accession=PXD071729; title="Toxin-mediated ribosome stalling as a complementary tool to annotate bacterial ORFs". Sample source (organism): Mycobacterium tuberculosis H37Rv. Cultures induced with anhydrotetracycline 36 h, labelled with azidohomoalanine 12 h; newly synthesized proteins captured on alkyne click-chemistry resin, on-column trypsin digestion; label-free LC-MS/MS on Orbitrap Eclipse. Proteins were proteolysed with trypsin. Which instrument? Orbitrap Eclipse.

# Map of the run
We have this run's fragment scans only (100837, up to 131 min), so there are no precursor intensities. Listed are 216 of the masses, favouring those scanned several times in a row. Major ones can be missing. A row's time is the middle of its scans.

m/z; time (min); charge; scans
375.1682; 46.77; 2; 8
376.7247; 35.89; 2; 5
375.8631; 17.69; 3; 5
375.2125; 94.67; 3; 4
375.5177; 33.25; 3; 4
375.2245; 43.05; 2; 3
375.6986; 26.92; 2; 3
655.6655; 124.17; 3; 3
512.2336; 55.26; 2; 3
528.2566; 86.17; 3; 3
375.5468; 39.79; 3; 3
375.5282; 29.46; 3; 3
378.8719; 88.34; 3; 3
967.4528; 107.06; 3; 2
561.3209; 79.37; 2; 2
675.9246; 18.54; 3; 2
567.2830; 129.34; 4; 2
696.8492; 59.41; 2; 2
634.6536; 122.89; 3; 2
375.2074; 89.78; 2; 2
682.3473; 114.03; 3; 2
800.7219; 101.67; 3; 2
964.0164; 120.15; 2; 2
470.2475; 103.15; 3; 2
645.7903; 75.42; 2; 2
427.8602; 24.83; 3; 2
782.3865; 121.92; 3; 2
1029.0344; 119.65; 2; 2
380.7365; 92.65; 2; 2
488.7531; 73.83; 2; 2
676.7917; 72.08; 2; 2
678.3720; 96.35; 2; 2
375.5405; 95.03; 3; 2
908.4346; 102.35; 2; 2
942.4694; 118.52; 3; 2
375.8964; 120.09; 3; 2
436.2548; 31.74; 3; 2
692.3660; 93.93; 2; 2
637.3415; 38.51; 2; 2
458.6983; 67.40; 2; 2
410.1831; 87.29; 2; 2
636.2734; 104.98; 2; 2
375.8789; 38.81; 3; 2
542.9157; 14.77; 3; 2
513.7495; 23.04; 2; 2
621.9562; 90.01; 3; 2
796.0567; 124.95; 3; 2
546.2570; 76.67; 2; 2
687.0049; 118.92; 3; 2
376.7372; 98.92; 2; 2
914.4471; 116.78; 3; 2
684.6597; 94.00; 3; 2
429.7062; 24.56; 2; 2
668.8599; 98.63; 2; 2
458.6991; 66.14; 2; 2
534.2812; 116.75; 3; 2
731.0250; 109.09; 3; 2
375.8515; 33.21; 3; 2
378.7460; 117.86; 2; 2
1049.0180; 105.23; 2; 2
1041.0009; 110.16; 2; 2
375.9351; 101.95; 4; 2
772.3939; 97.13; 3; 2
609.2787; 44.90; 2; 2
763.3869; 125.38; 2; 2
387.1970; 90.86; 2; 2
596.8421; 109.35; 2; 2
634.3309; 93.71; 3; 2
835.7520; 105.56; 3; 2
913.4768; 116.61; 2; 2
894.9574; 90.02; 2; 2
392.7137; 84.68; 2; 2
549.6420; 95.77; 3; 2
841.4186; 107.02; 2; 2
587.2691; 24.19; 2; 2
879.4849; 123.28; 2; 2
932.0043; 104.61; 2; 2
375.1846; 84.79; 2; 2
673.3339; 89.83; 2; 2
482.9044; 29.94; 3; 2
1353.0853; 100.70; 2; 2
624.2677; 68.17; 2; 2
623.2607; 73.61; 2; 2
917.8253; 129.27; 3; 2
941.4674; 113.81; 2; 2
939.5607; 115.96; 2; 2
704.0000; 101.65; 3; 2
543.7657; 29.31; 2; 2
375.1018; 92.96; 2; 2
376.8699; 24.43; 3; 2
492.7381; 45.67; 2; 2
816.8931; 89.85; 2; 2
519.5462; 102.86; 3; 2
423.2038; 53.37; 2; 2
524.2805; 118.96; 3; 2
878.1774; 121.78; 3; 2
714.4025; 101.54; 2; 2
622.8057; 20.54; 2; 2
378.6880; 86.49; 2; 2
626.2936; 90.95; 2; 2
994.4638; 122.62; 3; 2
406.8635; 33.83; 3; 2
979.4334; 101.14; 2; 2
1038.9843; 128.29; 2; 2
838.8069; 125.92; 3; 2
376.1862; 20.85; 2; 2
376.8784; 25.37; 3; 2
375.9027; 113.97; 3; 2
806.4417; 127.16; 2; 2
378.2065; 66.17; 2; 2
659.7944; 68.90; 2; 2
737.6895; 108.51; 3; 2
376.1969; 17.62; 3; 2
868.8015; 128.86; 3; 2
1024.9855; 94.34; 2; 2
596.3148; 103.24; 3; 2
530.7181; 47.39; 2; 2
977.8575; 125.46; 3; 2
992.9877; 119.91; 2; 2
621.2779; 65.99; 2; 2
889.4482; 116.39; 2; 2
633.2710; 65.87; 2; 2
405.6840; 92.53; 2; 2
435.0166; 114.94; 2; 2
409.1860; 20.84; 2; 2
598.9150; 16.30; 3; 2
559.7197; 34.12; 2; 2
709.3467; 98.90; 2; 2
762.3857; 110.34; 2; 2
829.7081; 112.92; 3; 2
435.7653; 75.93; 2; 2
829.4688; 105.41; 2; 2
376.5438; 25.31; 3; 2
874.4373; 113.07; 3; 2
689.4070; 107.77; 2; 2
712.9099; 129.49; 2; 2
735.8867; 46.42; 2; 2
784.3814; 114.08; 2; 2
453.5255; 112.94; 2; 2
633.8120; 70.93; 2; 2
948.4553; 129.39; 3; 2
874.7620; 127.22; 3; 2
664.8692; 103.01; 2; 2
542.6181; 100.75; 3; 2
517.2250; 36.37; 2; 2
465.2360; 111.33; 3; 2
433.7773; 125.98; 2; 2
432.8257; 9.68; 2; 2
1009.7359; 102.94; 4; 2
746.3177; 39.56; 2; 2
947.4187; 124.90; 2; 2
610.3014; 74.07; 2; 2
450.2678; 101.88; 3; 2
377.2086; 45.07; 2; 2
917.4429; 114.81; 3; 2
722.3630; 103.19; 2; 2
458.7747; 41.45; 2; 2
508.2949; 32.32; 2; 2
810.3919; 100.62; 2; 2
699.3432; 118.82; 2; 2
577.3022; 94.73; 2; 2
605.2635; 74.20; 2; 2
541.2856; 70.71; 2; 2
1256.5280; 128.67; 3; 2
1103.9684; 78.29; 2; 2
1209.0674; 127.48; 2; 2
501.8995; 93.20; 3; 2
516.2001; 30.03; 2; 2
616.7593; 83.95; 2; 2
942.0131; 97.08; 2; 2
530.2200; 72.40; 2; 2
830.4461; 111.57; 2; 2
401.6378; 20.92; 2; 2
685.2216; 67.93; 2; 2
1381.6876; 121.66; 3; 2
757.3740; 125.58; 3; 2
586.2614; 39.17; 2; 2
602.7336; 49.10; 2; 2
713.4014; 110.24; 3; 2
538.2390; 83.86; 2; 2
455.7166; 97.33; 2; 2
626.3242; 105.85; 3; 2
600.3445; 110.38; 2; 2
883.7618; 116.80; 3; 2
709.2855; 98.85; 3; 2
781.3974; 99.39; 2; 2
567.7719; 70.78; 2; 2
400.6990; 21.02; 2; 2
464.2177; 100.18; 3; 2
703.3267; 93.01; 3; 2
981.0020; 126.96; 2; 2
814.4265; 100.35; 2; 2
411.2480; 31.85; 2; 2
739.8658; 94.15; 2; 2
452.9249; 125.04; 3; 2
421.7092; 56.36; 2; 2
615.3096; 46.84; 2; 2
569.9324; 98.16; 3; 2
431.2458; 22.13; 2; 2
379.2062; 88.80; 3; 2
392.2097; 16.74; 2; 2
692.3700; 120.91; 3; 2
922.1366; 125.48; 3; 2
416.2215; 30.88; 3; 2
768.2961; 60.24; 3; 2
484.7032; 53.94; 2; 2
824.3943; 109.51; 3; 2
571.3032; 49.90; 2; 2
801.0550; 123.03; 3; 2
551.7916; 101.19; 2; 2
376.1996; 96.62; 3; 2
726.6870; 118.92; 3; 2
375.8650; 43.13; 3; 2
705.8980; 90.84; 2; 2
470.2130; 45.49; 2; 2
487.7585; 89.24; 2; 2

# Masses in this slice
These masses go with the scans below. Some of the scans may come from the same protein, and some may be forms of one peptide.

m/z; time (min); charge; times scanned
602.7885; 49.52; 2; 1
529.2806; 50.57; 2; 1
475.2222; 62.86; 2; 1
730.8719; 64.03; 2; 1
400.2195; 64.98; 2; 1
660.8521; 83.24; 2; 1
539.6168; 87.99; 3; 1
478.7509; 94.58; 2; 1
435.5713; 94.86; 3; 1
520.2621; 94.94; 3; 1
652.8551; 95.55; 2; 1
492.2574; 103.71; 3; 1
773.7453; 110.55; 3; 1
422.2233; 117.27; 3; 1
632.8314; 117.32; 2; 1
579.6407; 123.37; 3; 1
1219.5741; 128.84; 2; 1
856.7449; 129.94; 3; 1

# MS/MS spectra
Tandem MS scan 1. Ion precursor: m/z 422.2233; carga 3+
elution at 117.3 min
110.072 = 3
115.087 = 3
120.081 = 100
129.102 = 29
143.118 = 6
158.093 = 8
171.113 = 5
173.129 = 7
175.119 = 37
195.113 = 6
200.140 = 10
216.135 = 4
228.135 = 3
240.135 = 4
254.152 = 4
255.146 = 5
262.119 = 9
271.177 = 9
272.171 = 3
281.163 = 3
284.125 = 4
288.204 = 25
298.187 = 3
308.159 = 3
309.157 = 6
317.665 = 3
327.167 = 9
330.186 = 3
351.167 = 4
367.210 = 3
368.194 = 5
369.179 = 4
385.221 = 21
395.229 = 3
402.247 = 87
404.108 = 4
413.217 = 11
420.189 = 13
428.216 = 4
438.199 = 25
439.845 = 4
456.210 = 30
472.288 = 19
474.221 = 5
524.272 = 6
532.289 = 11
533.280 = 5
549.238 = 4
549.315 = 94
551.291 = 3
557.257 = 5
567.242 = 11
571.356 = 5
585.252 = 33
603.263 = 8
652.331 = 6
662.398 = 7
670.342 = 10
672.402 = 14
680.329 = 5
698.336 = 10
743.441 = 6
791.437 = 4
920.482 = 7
First choice: ESKEELFNLR
Assignment confidence: secure
Next best: none
Fragment ions:
mz,ion
120.081,imm. F
158.093,y(1)-17
175.119,y(1)
200.140,int. NL-28
216.135,int. SK
228.135,int. NL
262.119,int. FN
271.177,y(2)-17
288.204,y(2)
327.167,b(3)-18
385.221,y(3)-17
402.247,y(3)
456.210,b(4)-18
474.221,b(4)
532.289,y(4)-17
549.315,y(4)
585.252,b(5)-18
603.263,b(5)
662.398,y(5)
698.336,b(6)-18
791.437,y(6)
920.482,y(7)

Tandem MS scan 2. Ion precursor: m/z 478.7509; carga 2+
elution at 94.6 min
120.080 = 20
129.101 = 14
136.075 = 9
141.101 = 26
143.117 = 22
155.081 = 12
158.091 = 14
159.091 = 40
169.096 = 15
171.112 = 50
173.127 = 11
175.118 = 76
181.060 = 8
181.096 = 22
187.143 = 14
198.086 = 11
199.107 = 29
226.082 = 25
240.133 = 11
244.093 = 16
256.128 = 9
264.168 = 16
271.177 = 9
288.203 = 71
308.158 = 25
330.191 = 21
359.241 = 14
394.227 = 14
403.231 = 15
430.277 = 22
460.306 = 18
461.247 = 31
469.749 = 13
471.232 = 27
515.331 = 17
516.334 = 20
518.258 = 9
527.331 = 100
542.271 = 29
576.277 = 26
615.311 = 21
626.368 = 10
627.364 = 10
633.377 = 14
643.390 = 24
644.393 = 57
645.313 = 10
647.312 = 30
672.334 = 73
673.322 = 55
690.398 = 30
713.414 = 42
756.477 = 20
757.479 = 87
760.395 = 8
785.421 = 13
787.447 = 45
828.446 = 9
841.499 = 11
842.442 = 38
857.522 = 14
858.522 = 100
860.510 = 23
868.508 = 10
First choice: QDWPAALR
Assignment confidence: secure
Next best: none
Fragment ions:
mz,ion
158.091,y(1)-17
159.091,imm. W
175.118,y(1)
226.082,b(2)-18
240.133,int. PAA
244.093,b(2)
264.168,y(5)(2+)
271.177,y(2)-17
288.203,y(2)
359.241,y(3)
430.277,y(4)
469.749,prec-18(2+)
527.331,y(5)
713.414,y(6)
828.446,y(7)
Further peaks fit a co-eluting peptide: QRADAMLADAQSR [z=3] - y(4) 461.247, b(4) 471.232, b(5) 542.271, y(5) 576.277, y(6) 647.312, y(7) 760.395

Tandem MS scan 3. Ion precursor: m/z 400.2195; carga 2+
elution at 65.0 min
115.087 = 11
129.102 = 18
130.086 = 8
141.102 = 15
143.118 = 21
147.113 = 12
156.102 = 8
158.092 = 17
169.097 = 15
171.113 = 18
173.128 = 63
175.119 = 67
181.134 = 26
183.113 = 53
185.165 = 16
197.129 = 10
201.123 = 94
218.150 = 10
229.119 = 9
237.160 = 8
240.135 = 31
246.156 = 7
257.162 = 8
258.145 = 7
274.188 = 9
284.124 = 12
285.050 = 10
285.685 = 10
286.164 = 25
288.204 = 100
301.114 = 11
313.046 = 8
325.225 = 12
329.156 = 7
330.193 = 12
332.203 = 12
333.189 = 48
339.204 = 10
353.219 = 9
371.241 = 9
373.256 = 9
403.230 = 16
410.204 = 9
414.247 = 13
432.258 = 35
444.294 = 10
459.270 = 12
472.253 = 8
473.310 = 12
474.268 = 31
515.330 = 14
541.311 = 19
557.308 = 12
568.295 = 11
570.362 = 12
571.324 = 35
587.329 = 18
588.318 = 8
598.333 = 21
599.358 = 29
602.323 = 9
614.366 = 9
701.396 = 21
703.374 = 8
First choice: EVPADLR
Assignment confidence: probable
Next best: none
Fragment ions:
mz,ion
158.092,y(1)-17
175.119,y(1)
201.123,a(2)
229.119,b(2)
284.124,int. PAD
286.164,y(5)(2+)
288.204,y(2)
403.230,y(3)
474.268,y(4)
571.324,y(5)

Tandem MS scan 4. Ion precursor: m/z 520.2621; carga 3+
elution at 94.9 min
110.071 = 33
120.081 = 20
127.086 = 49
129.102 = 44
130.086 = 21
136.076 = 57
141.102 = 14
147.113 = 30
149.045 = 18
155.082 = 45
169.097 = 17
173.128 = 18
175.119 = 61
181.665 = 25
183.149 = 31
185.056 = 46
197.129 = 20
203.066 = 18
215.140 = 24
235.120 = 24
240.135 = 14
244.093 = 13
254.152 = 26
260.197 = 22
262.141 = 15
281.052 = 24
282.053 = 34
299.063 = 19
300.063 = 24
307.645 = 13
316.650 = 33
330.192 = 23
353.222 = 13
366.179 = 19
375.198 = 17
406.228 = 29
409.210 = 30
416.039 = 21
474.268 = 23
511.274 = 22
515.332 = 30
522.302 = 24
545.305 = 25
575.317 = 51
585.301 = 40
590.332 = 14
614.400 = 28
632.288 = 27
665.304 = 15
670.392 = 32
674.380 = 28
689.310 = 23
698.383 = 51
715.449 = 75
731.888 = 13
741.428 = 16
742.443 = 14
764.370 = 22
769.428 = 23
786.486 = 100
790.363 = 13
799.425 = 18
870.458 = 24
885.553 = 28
First choice: ERELGLATGPDGKES
Assignment confidence: probable
Next best: none
Fragment ions:
mz,ion
307.645,y(6)-18(2+)
316.650,y(6)(2+)
585.301,b(5)
632.288,y(6)
670.392,a(6)
689.310,y(7)
698.383,b(6)
741.428,a(7)
769.428,b(7)
790.363,y(8)
870.458,b(8)

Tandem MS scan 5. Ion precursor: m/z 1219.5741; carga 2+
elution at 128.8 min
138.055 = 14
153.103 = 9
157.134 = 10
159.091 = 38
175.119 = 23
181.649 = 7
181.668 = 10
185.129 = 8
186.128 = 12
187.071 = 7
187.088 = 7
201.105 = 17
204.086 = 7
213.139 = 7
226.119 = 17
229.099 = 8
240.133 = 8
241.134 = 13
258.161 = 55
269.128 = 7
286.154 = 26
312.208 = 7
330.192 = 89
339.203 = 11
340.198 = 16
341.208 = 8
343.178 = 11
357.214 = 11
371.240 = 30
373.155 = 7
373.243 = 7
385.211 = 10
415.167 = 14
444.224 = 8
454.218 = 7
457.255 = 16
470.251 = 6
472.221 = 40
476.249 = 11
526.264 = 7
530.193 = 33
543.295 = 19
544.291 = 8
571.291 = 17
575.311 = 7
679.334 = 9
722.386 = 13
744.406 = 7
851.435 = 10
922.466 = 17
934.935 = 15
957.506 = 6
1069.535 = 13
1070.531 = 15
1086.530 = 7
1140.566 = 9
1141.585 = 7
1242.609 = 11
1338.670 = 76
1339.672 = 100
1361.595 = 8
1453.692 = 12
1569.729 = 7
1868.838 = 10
First choice: WVEGVPMADDPTAFAEFVTAER
Assignment confidence: secure
Next best: none
Fragment ions:
mz,ion
159.091,imm. W
175.119,y(1)
258.161,a(2)
286.154,b(2)
385.211,int. VEGV
415.167,int. PMAD
444.224,a(4)
472.221,b(4)
476.249,y(4)
530.193,int. PMADD
543.295,a(5)
571.291,b(5)
575.311,y(5)
722.386,y(6)
851.435,y(7)
922.466,y(8)
1069.535,y(9)
1070.531,y(9) isotope
1140.566,y(10)
1338.670,y(12)
1339.672,y(12) isotope
1453.692,y(13)
1569.729,b(15)-18

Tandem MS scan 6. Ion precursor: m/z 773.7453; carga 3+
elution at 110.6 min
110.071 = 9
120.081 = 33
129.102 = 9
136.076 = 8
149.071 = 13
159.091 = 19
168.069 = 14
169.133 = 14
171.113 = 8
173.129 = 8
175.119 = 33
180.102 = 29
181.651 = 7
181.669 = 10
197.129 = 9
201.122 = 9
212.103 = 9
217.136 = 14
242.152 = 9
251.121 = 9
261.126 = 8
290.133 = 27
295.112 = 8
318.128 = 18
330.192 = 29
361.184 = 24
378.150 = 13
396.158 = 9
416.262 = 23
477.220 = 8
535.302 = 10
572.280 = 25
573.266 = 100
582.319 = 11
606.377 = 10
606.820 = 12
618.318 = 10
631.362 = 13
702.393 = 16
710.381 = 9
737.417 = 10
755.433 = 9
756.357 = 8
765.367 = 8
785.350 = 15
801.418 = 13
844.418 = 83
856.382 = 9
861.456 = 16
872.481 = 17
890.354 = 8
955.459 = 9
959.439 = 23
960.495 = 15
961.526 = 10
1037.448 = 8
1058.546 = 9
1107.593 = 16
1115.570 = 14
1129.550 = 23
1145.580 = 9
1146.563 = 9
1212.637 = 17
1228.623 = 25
First choice: VVQAHPSAAVFPGGEGLAQVQTR
Assignment confidence: probable
Next best: none
Fragment ions:
mz,ion
110.071,imm. H
120.081,imm. F
175.119,y(1)
212.103,int. PGG
242.152,int. AAV
535.302,b(5)
606.820,y(12)(2+)
631.362,y(5)
702.393,y(6)
844.418,b(9)-17
861.456,b(9)
872.481,y(8)
1058.546,y(10)
1107.593,b(11)
1115.570,y(11)
1212.637,y(12)

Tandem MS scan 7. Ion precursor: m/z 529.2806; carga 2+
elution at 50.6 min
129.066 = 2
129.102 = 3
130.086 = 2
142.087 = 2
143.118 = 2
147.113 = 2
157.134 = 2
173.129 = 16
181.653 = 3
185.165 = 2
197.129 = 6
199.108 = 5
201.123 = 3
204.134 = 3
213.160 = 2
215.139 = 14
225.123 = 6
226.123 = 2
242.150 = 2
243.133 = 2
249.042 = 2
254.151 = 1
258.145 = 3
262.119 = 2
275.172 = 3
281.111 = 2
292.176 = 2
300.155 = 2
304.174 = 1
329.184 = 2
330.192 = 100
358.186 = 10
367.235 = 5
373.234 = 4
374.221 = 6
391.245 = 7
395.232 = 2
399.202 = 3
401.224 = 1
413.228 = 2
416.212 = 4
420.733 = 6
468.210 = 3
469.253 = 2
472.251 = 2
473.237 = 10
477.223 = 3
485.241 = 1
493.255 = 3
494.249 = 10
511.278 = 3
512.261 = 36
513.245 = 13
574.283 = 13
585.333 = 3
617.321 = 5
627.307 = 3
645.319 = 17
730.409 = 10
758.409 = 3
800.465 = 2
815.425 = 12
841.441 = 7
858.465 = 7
First choice: ELGLATGPDGK
Assignment confidence: secure
Next best: none
Fragment ions:
mz,ion
129.102,y(1)-18
130.086,y(1)-17
147.113,y(1)
204.134,y(2)
215.139,a(2)
225.123,b(2)-18
242.150,int. GLA
243.133,b(2)
300.155,b(3)
395.232,b(4)-18
416.212,y(4)
473.237,y(5)
574.283,y(6)
585.333,b(6)
627.307,y(7)-18
645.319,y(7)
758.409,y(8)
815.425,y(9)
Further peaks fit a co-eluting peptide: SLQLNEVQK [z=2] - b(2) 201.123, y(2) 275.172, b(3) 329.184, y(5) 617.321, y(6) 730.409, y(7) 858.465

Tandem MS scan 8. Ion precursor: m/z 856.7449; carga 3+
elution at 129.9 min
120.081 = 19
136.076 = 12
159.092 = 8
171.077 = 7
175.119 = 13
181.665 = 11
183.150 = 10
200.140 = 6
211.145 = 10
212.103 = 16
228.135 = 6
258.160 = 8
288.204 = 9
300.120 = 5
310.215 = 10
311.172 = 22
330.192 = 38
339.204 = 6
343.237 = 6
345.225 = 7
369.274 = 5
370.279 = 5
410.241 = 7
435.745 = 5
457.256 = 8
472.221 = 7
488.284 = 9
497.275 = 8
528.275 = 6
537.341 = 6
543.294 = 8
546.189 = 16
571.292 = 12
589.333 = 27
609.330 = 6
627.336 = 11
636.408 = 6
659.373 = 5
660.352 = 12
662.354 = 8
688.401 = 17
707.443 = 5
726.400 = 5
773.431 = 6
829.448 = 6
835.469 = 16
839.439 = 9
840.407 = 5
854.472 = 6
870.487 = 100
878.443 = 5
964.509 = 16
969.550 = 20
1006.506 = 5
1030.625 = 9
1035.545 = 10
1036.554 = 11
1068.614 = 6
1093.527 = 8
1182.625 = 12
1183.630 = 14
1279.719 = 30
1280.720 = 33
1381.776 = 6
First choice: WVEGVPM[+15.9949]ADDPTAFAEFVTAERL via the M+1 peak
Assignment confidence: secure
Next best: none
Fragment ions:
mz,ion
120.081,imm. F
159.092,imm. W
258.160,a(2)
288.204,y(2)
472.221,b(4)
488.284,y(4)
543.294,a(5)
546.189,int. PM[+15.9949]ADD
571.292,b(5)
589.333,y(5)
627.336,y(11)(2+)
688.401,y(6)
835.469,y(7)
964.509,y(8)
1035.545,y(9)
1036.554,y(9) isotope
1182.625,y(10)
1183.630,y(10) isotope

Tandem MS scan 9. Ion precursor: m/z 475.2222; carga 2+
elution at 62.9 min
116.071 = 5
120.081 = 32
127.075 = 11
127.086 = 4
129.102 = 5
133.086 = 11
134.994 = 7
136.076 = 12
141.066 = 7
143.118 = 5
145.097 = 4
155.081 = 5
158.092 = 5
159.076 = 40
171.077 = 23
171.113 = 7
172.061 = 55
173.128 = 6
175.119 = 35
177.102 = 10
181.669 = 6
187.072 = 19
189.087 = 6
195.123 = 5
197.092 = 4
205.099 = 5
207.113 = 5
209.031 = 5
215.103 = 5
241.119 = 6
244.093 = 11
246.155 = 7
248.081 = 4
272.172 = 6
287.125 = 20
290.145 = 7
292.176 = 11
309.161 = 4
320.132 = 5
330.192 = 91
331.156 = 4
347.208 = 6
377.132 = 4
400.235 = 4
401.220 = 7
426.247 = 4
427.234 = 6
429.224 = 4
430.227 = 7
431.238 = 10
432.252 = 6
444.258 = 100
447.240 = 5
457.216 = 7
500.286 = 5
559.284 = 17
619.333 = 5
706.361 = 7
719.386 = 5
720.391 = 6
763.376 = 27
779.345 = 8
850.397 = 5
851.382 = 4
First choice: DAGFDPTAR
Assignment confidence: secure
Next best: none
Fragment ions:
mz,ion
120.081,imm. F
158.092,y(1)-17
159.076,a(2)
175.119,y(1)
177.102,int. GF-28
187.072,b(2)
205.099,int. GF
244.093,b(3)
246.155,y(2)
347.208,y(3)
426.247,y(4)-18
427.234,y(4)-17
444.258,y(4)
559.284,y(5)
706.361,y(6)
763.376,y(7)

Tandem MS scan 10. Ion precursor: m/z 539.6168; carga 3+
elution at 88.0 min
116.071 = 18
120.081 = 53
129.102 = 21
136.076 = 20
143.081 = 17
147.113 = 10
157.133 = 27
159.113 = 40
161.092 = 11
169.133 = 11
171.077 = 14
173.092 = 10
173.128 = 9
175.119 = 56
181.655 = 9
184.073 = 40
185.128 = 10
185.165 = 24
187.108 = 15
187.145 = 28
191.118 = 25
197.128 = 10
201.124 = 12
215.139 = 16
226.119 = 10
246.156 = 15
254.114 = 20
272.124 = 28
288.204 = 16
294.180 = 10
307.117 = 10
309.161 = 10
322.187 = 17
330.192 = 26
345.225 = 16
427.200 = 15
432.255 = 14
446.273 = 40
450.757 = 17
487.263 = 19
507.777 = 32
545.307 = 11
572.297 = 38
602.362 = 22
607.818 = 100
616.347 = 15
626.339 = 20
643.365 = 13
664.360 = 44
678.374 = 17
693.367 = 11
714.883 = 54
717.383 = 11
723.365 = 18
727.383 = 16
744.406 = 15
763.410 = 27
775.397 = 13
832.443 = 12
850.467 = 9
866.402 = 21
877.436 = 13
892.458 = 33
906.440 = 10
First choice: STTLAENGVTPSAGRR
Assignment confidence: secure
Next best: none
Fragment ions:
mz,ion
161.092,a(2)
171.077,b(2)-18
175.119,y(1)
272.124,b(3)-18
322.187,y(6)(2+)
450.757,y(9)(2+)
507.777,y(10)(2+)
572.297,y(11)(2+)
607.818,y(12)(2+)
626.339,y(6)-17
643.365,y(6)
664.360,y(13)(2+)
714.883,y(14)(2+)
727.383,y(7)-17
744.406,y(7)
Further peaks fit a co-eluting peptide: SVEFAEQIR [z=2] - b(2) 187.108, y(2) 288.204, y(4) 545.307, y(5) 616.347, y(6) 763.410, y(7) 892.458

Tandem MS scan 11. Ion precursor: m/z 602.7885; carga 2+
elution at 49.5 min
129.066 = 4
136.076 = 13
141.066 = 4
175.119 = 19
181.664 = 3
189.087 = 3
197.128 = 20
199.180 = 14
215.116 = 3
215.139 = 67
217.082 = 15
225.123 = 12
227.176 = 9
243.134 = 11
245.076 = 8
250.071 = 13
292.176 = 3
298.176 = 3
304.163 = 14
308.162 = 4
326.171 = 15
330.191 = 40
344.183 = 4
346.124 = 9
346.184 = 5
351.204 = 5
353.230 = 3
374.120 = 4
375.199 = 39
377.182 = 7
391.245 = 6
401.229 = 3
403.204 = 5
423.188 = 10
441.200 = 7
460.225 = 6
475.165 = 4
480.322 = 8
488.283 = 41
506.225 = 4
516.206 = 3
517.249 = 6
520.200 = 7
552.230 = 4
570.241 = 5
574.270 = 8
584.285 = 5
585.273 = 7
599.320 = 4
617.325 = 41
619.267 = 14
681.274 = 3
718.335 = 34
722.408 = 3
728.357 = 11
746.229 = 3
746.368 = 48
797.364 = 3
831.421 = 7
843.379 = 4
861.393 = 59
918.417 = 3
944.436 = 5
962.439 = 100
First choice: ELTDEELAER
Assignment confidence: secure
Next best: none
Fragment ions:
mz,ion
175.119,y(1)
189.087,int. TD-28
215.139,a(2)
217.082,int. TD
225.123,b(2)-18
243.134,b(2)
245.076,int. DE
304.163,y(2)
326.171,b(3)-18
344.183,b(3)
346.124,int. TDE
374.120,int. DEE
375.199,y(3)
441.200,b(4)-18
475.165,int. TDEE
488.283,y(4)
570.241,b(5)-18
599.320,y(5)-18
617.325,y(5)
728.357,y(6)-18
746.368,y(6)
843.379,y(7)-18
861.393,y(7)
944.436,y(8)-18
962.439,y(8)

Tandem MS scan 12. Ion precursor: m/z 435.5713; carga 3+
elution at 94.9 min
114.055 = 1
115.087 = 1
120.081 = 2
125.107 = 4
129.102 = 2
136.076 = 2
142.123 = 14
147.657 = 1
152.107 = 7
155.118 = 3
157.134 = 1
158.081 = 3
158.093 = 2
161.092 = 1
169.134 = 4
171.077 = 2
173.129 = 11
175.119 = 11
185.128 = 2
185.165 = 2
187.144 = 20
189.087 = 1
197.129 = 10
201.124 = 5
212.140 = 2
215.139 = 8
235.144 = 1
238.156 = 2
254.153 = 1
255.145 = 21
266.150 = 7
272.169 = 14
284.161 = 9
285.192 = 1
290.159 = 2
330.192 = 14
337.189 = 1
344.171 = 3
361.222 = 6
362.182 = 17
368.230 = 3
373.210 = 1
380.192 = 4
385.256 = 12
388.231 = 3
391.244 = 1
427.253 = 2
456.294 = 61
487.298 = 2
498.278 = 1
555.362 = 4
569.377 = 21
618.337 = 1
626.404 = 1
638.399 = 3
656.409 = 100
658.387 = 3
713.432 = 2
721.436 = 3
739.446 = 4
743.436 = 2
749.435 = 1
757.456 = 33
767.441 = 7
First choice: TSVGATAVMVAAAR
Assignment confidence: probable
Next best: none
Fragment ions:
mz,ion
158.093,y(1)-17
161.092,a(2)
171.077,b(2)-18
175.119,y(1)
189.087,b(2)
388.231,y(4)
487.298,y(5)
618.337,y(6)
Further peaks fit a co-eluting peptide: LTSIALPR [z=2] - b(2) 215.139, y(3) 385.256, y(4) 456.294, y(5) 569.377, y(6) 656.409, y(7) 757.456

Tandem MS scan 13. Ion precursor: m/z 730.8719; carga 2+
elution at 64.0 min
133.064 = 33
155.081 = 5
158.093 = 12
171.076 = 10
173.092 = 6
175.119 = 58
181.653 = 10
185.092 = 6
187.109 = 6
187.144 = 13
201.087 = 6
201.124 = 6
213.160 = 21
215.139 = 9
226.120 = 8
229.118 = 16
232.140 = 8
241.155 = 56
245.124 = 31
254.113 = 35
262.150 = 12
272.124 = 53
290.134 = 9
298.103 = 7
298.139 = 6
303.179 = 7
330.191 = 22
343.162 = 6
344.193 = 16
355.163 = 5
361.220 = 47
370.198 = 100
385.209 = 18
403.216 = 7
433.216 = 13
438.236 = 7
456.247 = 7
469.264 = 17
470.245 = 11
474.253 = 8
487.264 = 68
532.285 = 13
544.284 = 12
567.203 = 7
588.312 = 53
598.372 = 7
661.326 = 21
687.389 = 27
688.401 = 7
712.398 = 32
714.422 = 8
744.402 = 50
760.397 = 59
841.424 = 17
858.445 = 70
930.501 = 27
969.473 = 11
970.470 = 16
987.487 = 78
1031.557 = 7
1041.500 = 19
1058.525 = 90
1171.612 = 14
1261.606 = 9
Compared with scan 10, this peptide measures about 156.10 Da lighter. The peaks in common include that scan's y(1). Shifted by that mass: scan 10's y(6) to 487.264 (y(5) here), y(7) to 588.312 (y(6) here).
First choice: STTLAENGVTPSAGR
Assignment confidence: secure
Next best: none
Fragment ions:
mz,ion
158.093,y(1)-17
171.076,b(2)-18
175.119,y(1)
185.092,int. PS
187.144,int. TL-28
201.124,int. VT
215.139,int. TL
232.140,y(2)
272.124,b(3)-18
290.134,b(3)
303.179,y(3)
344.193,y(7)(2+)
385.209,b(4)-18
403.216,b(4)
456.247,b(5)-18
474.253,b(5)
487.264,y(5)
588.312,y(6)
744.402,y(8)
841.424,y(9)-17
858.445,y(9)
969.473,y(10)-18
970.470,y(10)-17
987.487,y(10)
1041.500,y(11)-17
1058.525,y(11)
1171.612,y(12)
Further peaks fit a co-eluting peptide: EADDTAVVEVGGSGR [z=2] - b(2) 201.087, y(5) 433.216, y(6) 532.285, y(7) 661.326, y(8) 760.397, y(10) 930.501, y(11) 1031.557, y(13) 1261.606

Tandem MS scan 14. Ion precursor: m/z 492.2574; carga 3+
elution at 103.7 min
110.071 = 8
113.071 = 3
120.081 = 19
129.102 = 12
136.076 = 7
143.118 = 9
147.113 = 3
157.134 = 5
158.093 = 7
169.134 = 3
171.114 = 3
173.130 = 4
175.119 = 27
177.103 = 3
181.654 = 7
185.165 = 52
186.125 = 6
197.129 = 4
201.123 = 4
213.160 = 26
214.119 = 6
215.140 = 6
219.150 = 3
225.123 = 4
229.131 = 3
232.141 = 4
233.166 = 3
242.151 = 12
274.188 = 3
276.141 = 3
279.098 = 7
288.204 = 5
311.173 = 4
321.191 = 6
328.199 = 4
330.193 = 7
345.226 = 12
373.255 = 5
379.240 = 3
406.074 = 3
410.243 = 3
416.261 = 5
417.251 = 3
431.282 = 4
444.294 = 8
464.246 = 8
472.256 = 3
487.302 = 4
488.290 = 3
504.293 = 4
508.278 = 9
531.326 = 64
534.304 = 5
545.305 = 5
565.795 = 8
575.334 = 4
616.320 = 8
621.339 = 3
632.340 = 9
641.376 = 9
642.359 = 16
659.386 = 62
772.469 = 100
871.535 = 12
First choice: ELTDEELAERLR via the M+1 peak
Assignment confidence: probable
Next best: none
Fragment ions:
mz,ion
158.093,y(1)-17
175.119,y(1)
215.140,a(2)
225.123,b(2)-18
288.204,y(2)
379.240,y(6)(2+)
508.278,y(8)(2+)
565.795,y(9)(2+)
616.320,y(10)(2+)

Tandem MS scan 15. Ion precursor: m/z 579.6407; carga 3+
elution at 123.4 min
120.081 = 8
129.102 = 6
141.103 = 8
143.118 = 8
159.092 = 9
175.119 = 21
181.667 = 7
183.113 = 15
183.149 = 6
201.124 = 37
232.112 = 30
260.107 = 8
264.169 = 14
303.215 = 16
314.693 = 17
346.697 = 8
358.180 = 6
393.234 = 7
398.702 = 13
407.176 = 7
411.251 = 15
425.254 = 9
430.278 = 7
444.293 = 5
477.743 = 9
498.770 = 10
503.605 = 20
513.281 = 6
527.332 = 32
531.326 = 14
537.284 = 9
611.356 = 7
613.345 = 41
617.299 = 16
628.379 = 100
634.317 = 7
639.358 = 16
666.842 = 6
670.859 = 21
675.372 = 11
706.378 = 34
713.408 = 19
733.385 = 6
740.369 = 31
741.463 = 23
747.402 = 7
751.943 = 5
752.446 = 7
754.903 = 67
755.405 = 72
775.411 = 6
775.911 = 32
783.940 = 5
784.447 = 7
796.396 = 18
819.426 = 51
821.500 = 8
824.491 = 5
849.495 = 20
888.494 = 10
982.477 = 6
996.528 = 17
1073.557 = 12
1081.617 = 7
Against scan 2, this peptide measures about 780.41 Da heavier. Recurring here: that scan's y(1), y(4), y(5), y(5)(2+) and y(6).
First choice: EVPADLRQDWPAALR
Assignment confidence: secure
Next best: none
Fragment ions:
mz,ion
159.092,imm. W
175.119,y(1)
201.124,a(2)
264.169,y(5)(2+)
430.278,y(4)
503.605,y(13)(3+)
513.281,int. DLRQ
527.332,y(5)
613.345,y(10)(2+)
670.859,y(11)(2+)
706.378,y(12)(2+)
713.408,y(6)
754.903,y(13)(2+)
755.405,y(13)(2+) isotope
Further peaks fit a co-eluting peptide: AVNRPTPLM[+15.9949]LPSVAVR [z=3] - y(4) 444.293, y(5) 531.326, y(6) 628.379, b(6) 639.358, y(7) 741.463, b(8) 849.495, y(8) 888.494, b(9) 996.528

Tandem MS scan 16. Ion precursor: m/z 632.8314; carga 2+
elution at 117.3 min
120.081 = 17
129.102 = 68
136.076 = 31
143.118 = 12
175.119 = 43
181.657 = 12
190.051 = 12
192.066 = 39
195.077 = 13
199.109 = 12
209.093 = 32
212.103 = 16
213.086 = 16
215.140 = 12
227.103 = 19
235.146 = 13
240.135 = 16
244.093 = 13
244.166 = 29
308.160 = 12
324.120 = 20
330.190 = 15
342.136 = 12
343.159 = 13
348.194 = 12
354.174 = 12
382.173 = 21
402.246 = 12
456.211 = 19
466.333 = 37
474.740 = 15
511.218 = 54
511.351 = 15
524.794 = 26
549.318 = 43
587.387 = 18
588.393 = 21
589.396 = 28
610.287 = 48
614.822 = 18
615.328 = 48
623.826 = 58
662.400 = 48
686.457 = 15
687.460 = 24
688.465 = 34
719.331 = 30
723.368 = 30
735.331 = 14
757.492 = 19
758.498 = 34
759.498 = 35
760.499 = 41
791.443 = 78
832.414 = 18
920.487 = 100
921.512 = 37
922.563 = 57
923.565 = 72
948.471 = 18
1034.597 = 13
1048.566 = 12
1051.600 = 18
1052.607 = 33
Same neutral mass as scan 1, at another charge and at about the same time. Shared peaks include scan 1's y(1), y(3), y(4), y(5), y(6) and y(7).
First choice: ESKEELFNLR
Assignment confidence: secure
Next best: none
Fragment ions:
mz,ion
120.081,imm. F
175.119,y(1)
402.246,y(3)
456.211,b(4)-18
524.794,y(8)(2+)
549.318,y(4)
623.826,prec-18(2+)
662.400,y(5)
791.443,y(6)
920.487,y(7)

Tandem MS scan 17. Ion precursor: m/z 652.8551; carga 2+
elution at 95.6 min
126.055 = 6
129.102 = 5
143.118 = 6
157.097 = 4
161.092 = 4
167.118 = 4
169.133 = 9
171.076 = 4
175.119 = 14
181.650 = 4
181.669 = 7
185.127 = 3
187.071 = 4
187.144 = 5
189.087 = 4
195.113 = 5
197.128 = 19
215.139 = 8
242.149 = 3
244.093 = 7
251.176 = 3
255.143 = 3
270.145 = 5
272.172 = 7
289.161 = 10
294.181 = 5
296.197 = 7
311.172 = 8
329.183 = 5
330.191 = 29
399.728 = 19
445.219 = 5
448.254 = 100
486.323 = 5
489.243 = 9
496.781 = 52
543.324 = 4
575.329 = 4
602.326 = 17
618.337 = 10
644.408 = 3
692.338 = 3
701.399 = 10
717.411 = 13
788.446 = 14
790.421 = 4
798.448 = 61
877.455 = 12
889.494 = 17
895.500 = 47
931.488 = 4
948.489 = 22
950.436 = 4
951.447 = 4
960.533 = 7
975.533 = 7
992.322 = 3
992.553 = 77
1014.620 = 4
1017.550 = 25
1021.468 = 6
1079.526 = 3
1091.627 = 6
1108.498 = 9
Same neutral mass as scan 12, in a different charge state. The peaks in common include that scan's b(2), y(1) and y(6).
First choice: TSVGATAVMVAAAR
Assignment confidence: secure
Next best: none
Fragment ions:
mz,ion
161.092,a(2)
171.076,b(2)-18
175.119,y(1)
189.087,b(2)
270.145,b(3)-18
602.326,y(13)(2+)
618.337,y(6)
717.411,y(7)
788.446,y(8)
889.494,y(9)
960.533,y(10)
1017.550,y(11)
Further peaks fit a co-eluting peptide: LTVPPPVIAENR [z=2] - b(2) 215.139, y(2) 289.161, y(4) 489.243, y(6) 701.399, y(7) 798.448, y(8) 895.500, y(9) 992.553, y(10) 1091.627

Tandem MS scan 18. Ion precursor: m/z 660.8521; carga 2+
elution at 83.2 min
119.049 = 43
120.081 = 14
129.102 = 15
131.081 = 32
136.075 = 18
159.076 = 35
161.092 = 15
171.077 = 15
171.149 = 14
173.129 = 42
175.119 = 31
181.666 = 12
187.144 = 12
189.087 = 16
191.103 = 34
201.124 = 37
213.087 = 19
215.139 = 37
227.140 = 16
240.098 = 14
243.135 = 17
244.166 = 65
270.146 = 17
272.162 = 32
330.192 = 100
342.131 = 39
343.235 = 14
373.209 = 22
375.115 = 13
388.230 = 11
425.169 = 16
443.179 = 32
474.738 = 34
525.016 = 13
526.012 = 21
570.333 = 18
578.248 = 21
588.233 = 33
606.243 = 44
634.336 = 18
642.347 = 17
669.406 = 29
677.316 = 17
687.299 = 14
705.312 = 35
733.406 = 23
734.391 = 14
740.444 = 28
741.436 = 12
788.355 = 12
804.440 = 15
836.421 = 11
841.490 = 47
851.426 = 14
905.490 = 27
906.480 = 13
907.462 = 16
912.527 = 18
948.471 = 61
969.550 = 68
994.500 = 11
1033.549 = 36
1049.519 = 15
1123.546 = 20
Relative to scan 17, the neutral mass is about 15.99 Da heavier. Shared peaks include that scan's b(2) and y(1). Moved by the same mass: that scan's y(6) to 634.336, y(7) to 733.406, y(8) to 804.440, y(9) to 905.490, y(11) to 1033.549.
First choice: TSVGATAVM[+15.9949]VAAAR
Assignment confidence: probable
Next best: none
Fragment ions:
mz,ion
161.092,a(2)
171.077,b(2)-18
175.119,y(1)
189.087,b(2)
270.146,b(3)-18
388.230,y(4)
570.333,y(6)-64
634.336,y(6)
669.406,y(7)-64
733.406,y(7)
740.444,y(8)-64
804.440,y(8)
841.490,y(9)-64
905.490,y(9)
912.527,y(10)-64
969.550,y(11)-64
1033.549,y(11)
Further peaks fit a co-eluting peptide: VVESAGVNDLYR [z=2] - b(7) 642.347, y(8) 907.462, y(9) 994.500, y(10) 1123.546

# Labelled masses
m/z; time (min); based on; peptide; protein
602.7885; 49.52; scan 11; ELTDEELAER; rpmC
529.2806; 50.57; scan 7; ELGLATGPDGK; rpmC
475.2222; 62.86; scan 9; DAGFDPTAR; Rv0146
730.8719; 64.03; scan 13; STTLAENGVTPSAGR; Rv0146
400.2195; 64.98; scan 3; EVPADLR; Rv0146
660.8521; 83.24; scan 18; TSVGATAVM[+15.9949]VAAAR; Rv0146
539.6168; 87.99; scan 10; STTLAENGVTPSAGRR; Rv0146
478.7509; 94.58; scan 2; QDWPAALR; Rv0146
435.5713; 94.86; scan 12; TSVGATAVMVAAAR; Rv0146
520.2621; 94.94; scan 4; ERELGLATGPDGKES; rpmC
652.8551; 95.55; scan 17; TSVGATAVMVAAAR; Rv0146
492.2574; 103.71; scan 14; ELTDEELAERLR via the M+1 peak; rpmC
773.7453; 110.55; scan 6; VVQAHPSAAVFPGGEGLAQVQTR; Conserved protein (O06240)
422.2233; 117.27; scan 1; ESKEELFNLR; rpmC
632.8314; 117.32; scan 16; ESKEELFNLR; rpmC
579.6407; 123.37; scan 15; EVPADLRQDWPAALR; Rv0146
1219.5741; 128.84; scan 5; WVEGVPMADDPTAFAEFVTAER; Rv0146
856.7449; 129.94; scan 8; WVEGVPM[+15.9949]ADDPTAFAEFVTAERL via the M+1 peak; Rv0146

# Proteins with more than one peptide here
- Scans 1, 4, 7, 11, 14 and 16: 5 peptides of Large ribosomal subunit protein uL29 (rpmC, P9WHA7). These scans cover residues 12-33 and 63-77 of its 77 residues.
- Scans 2, 3, 5, 8, 9, 10, 12, 13, 15, 17 and 18: 9 peptides of Putative S-adenosyl-L-methionine-dependent methyltransferase Rv0146 (Rv0146, P9WFJ3). These scans cover residues 12-25, 141-180 and 288-310 of its 310 residues.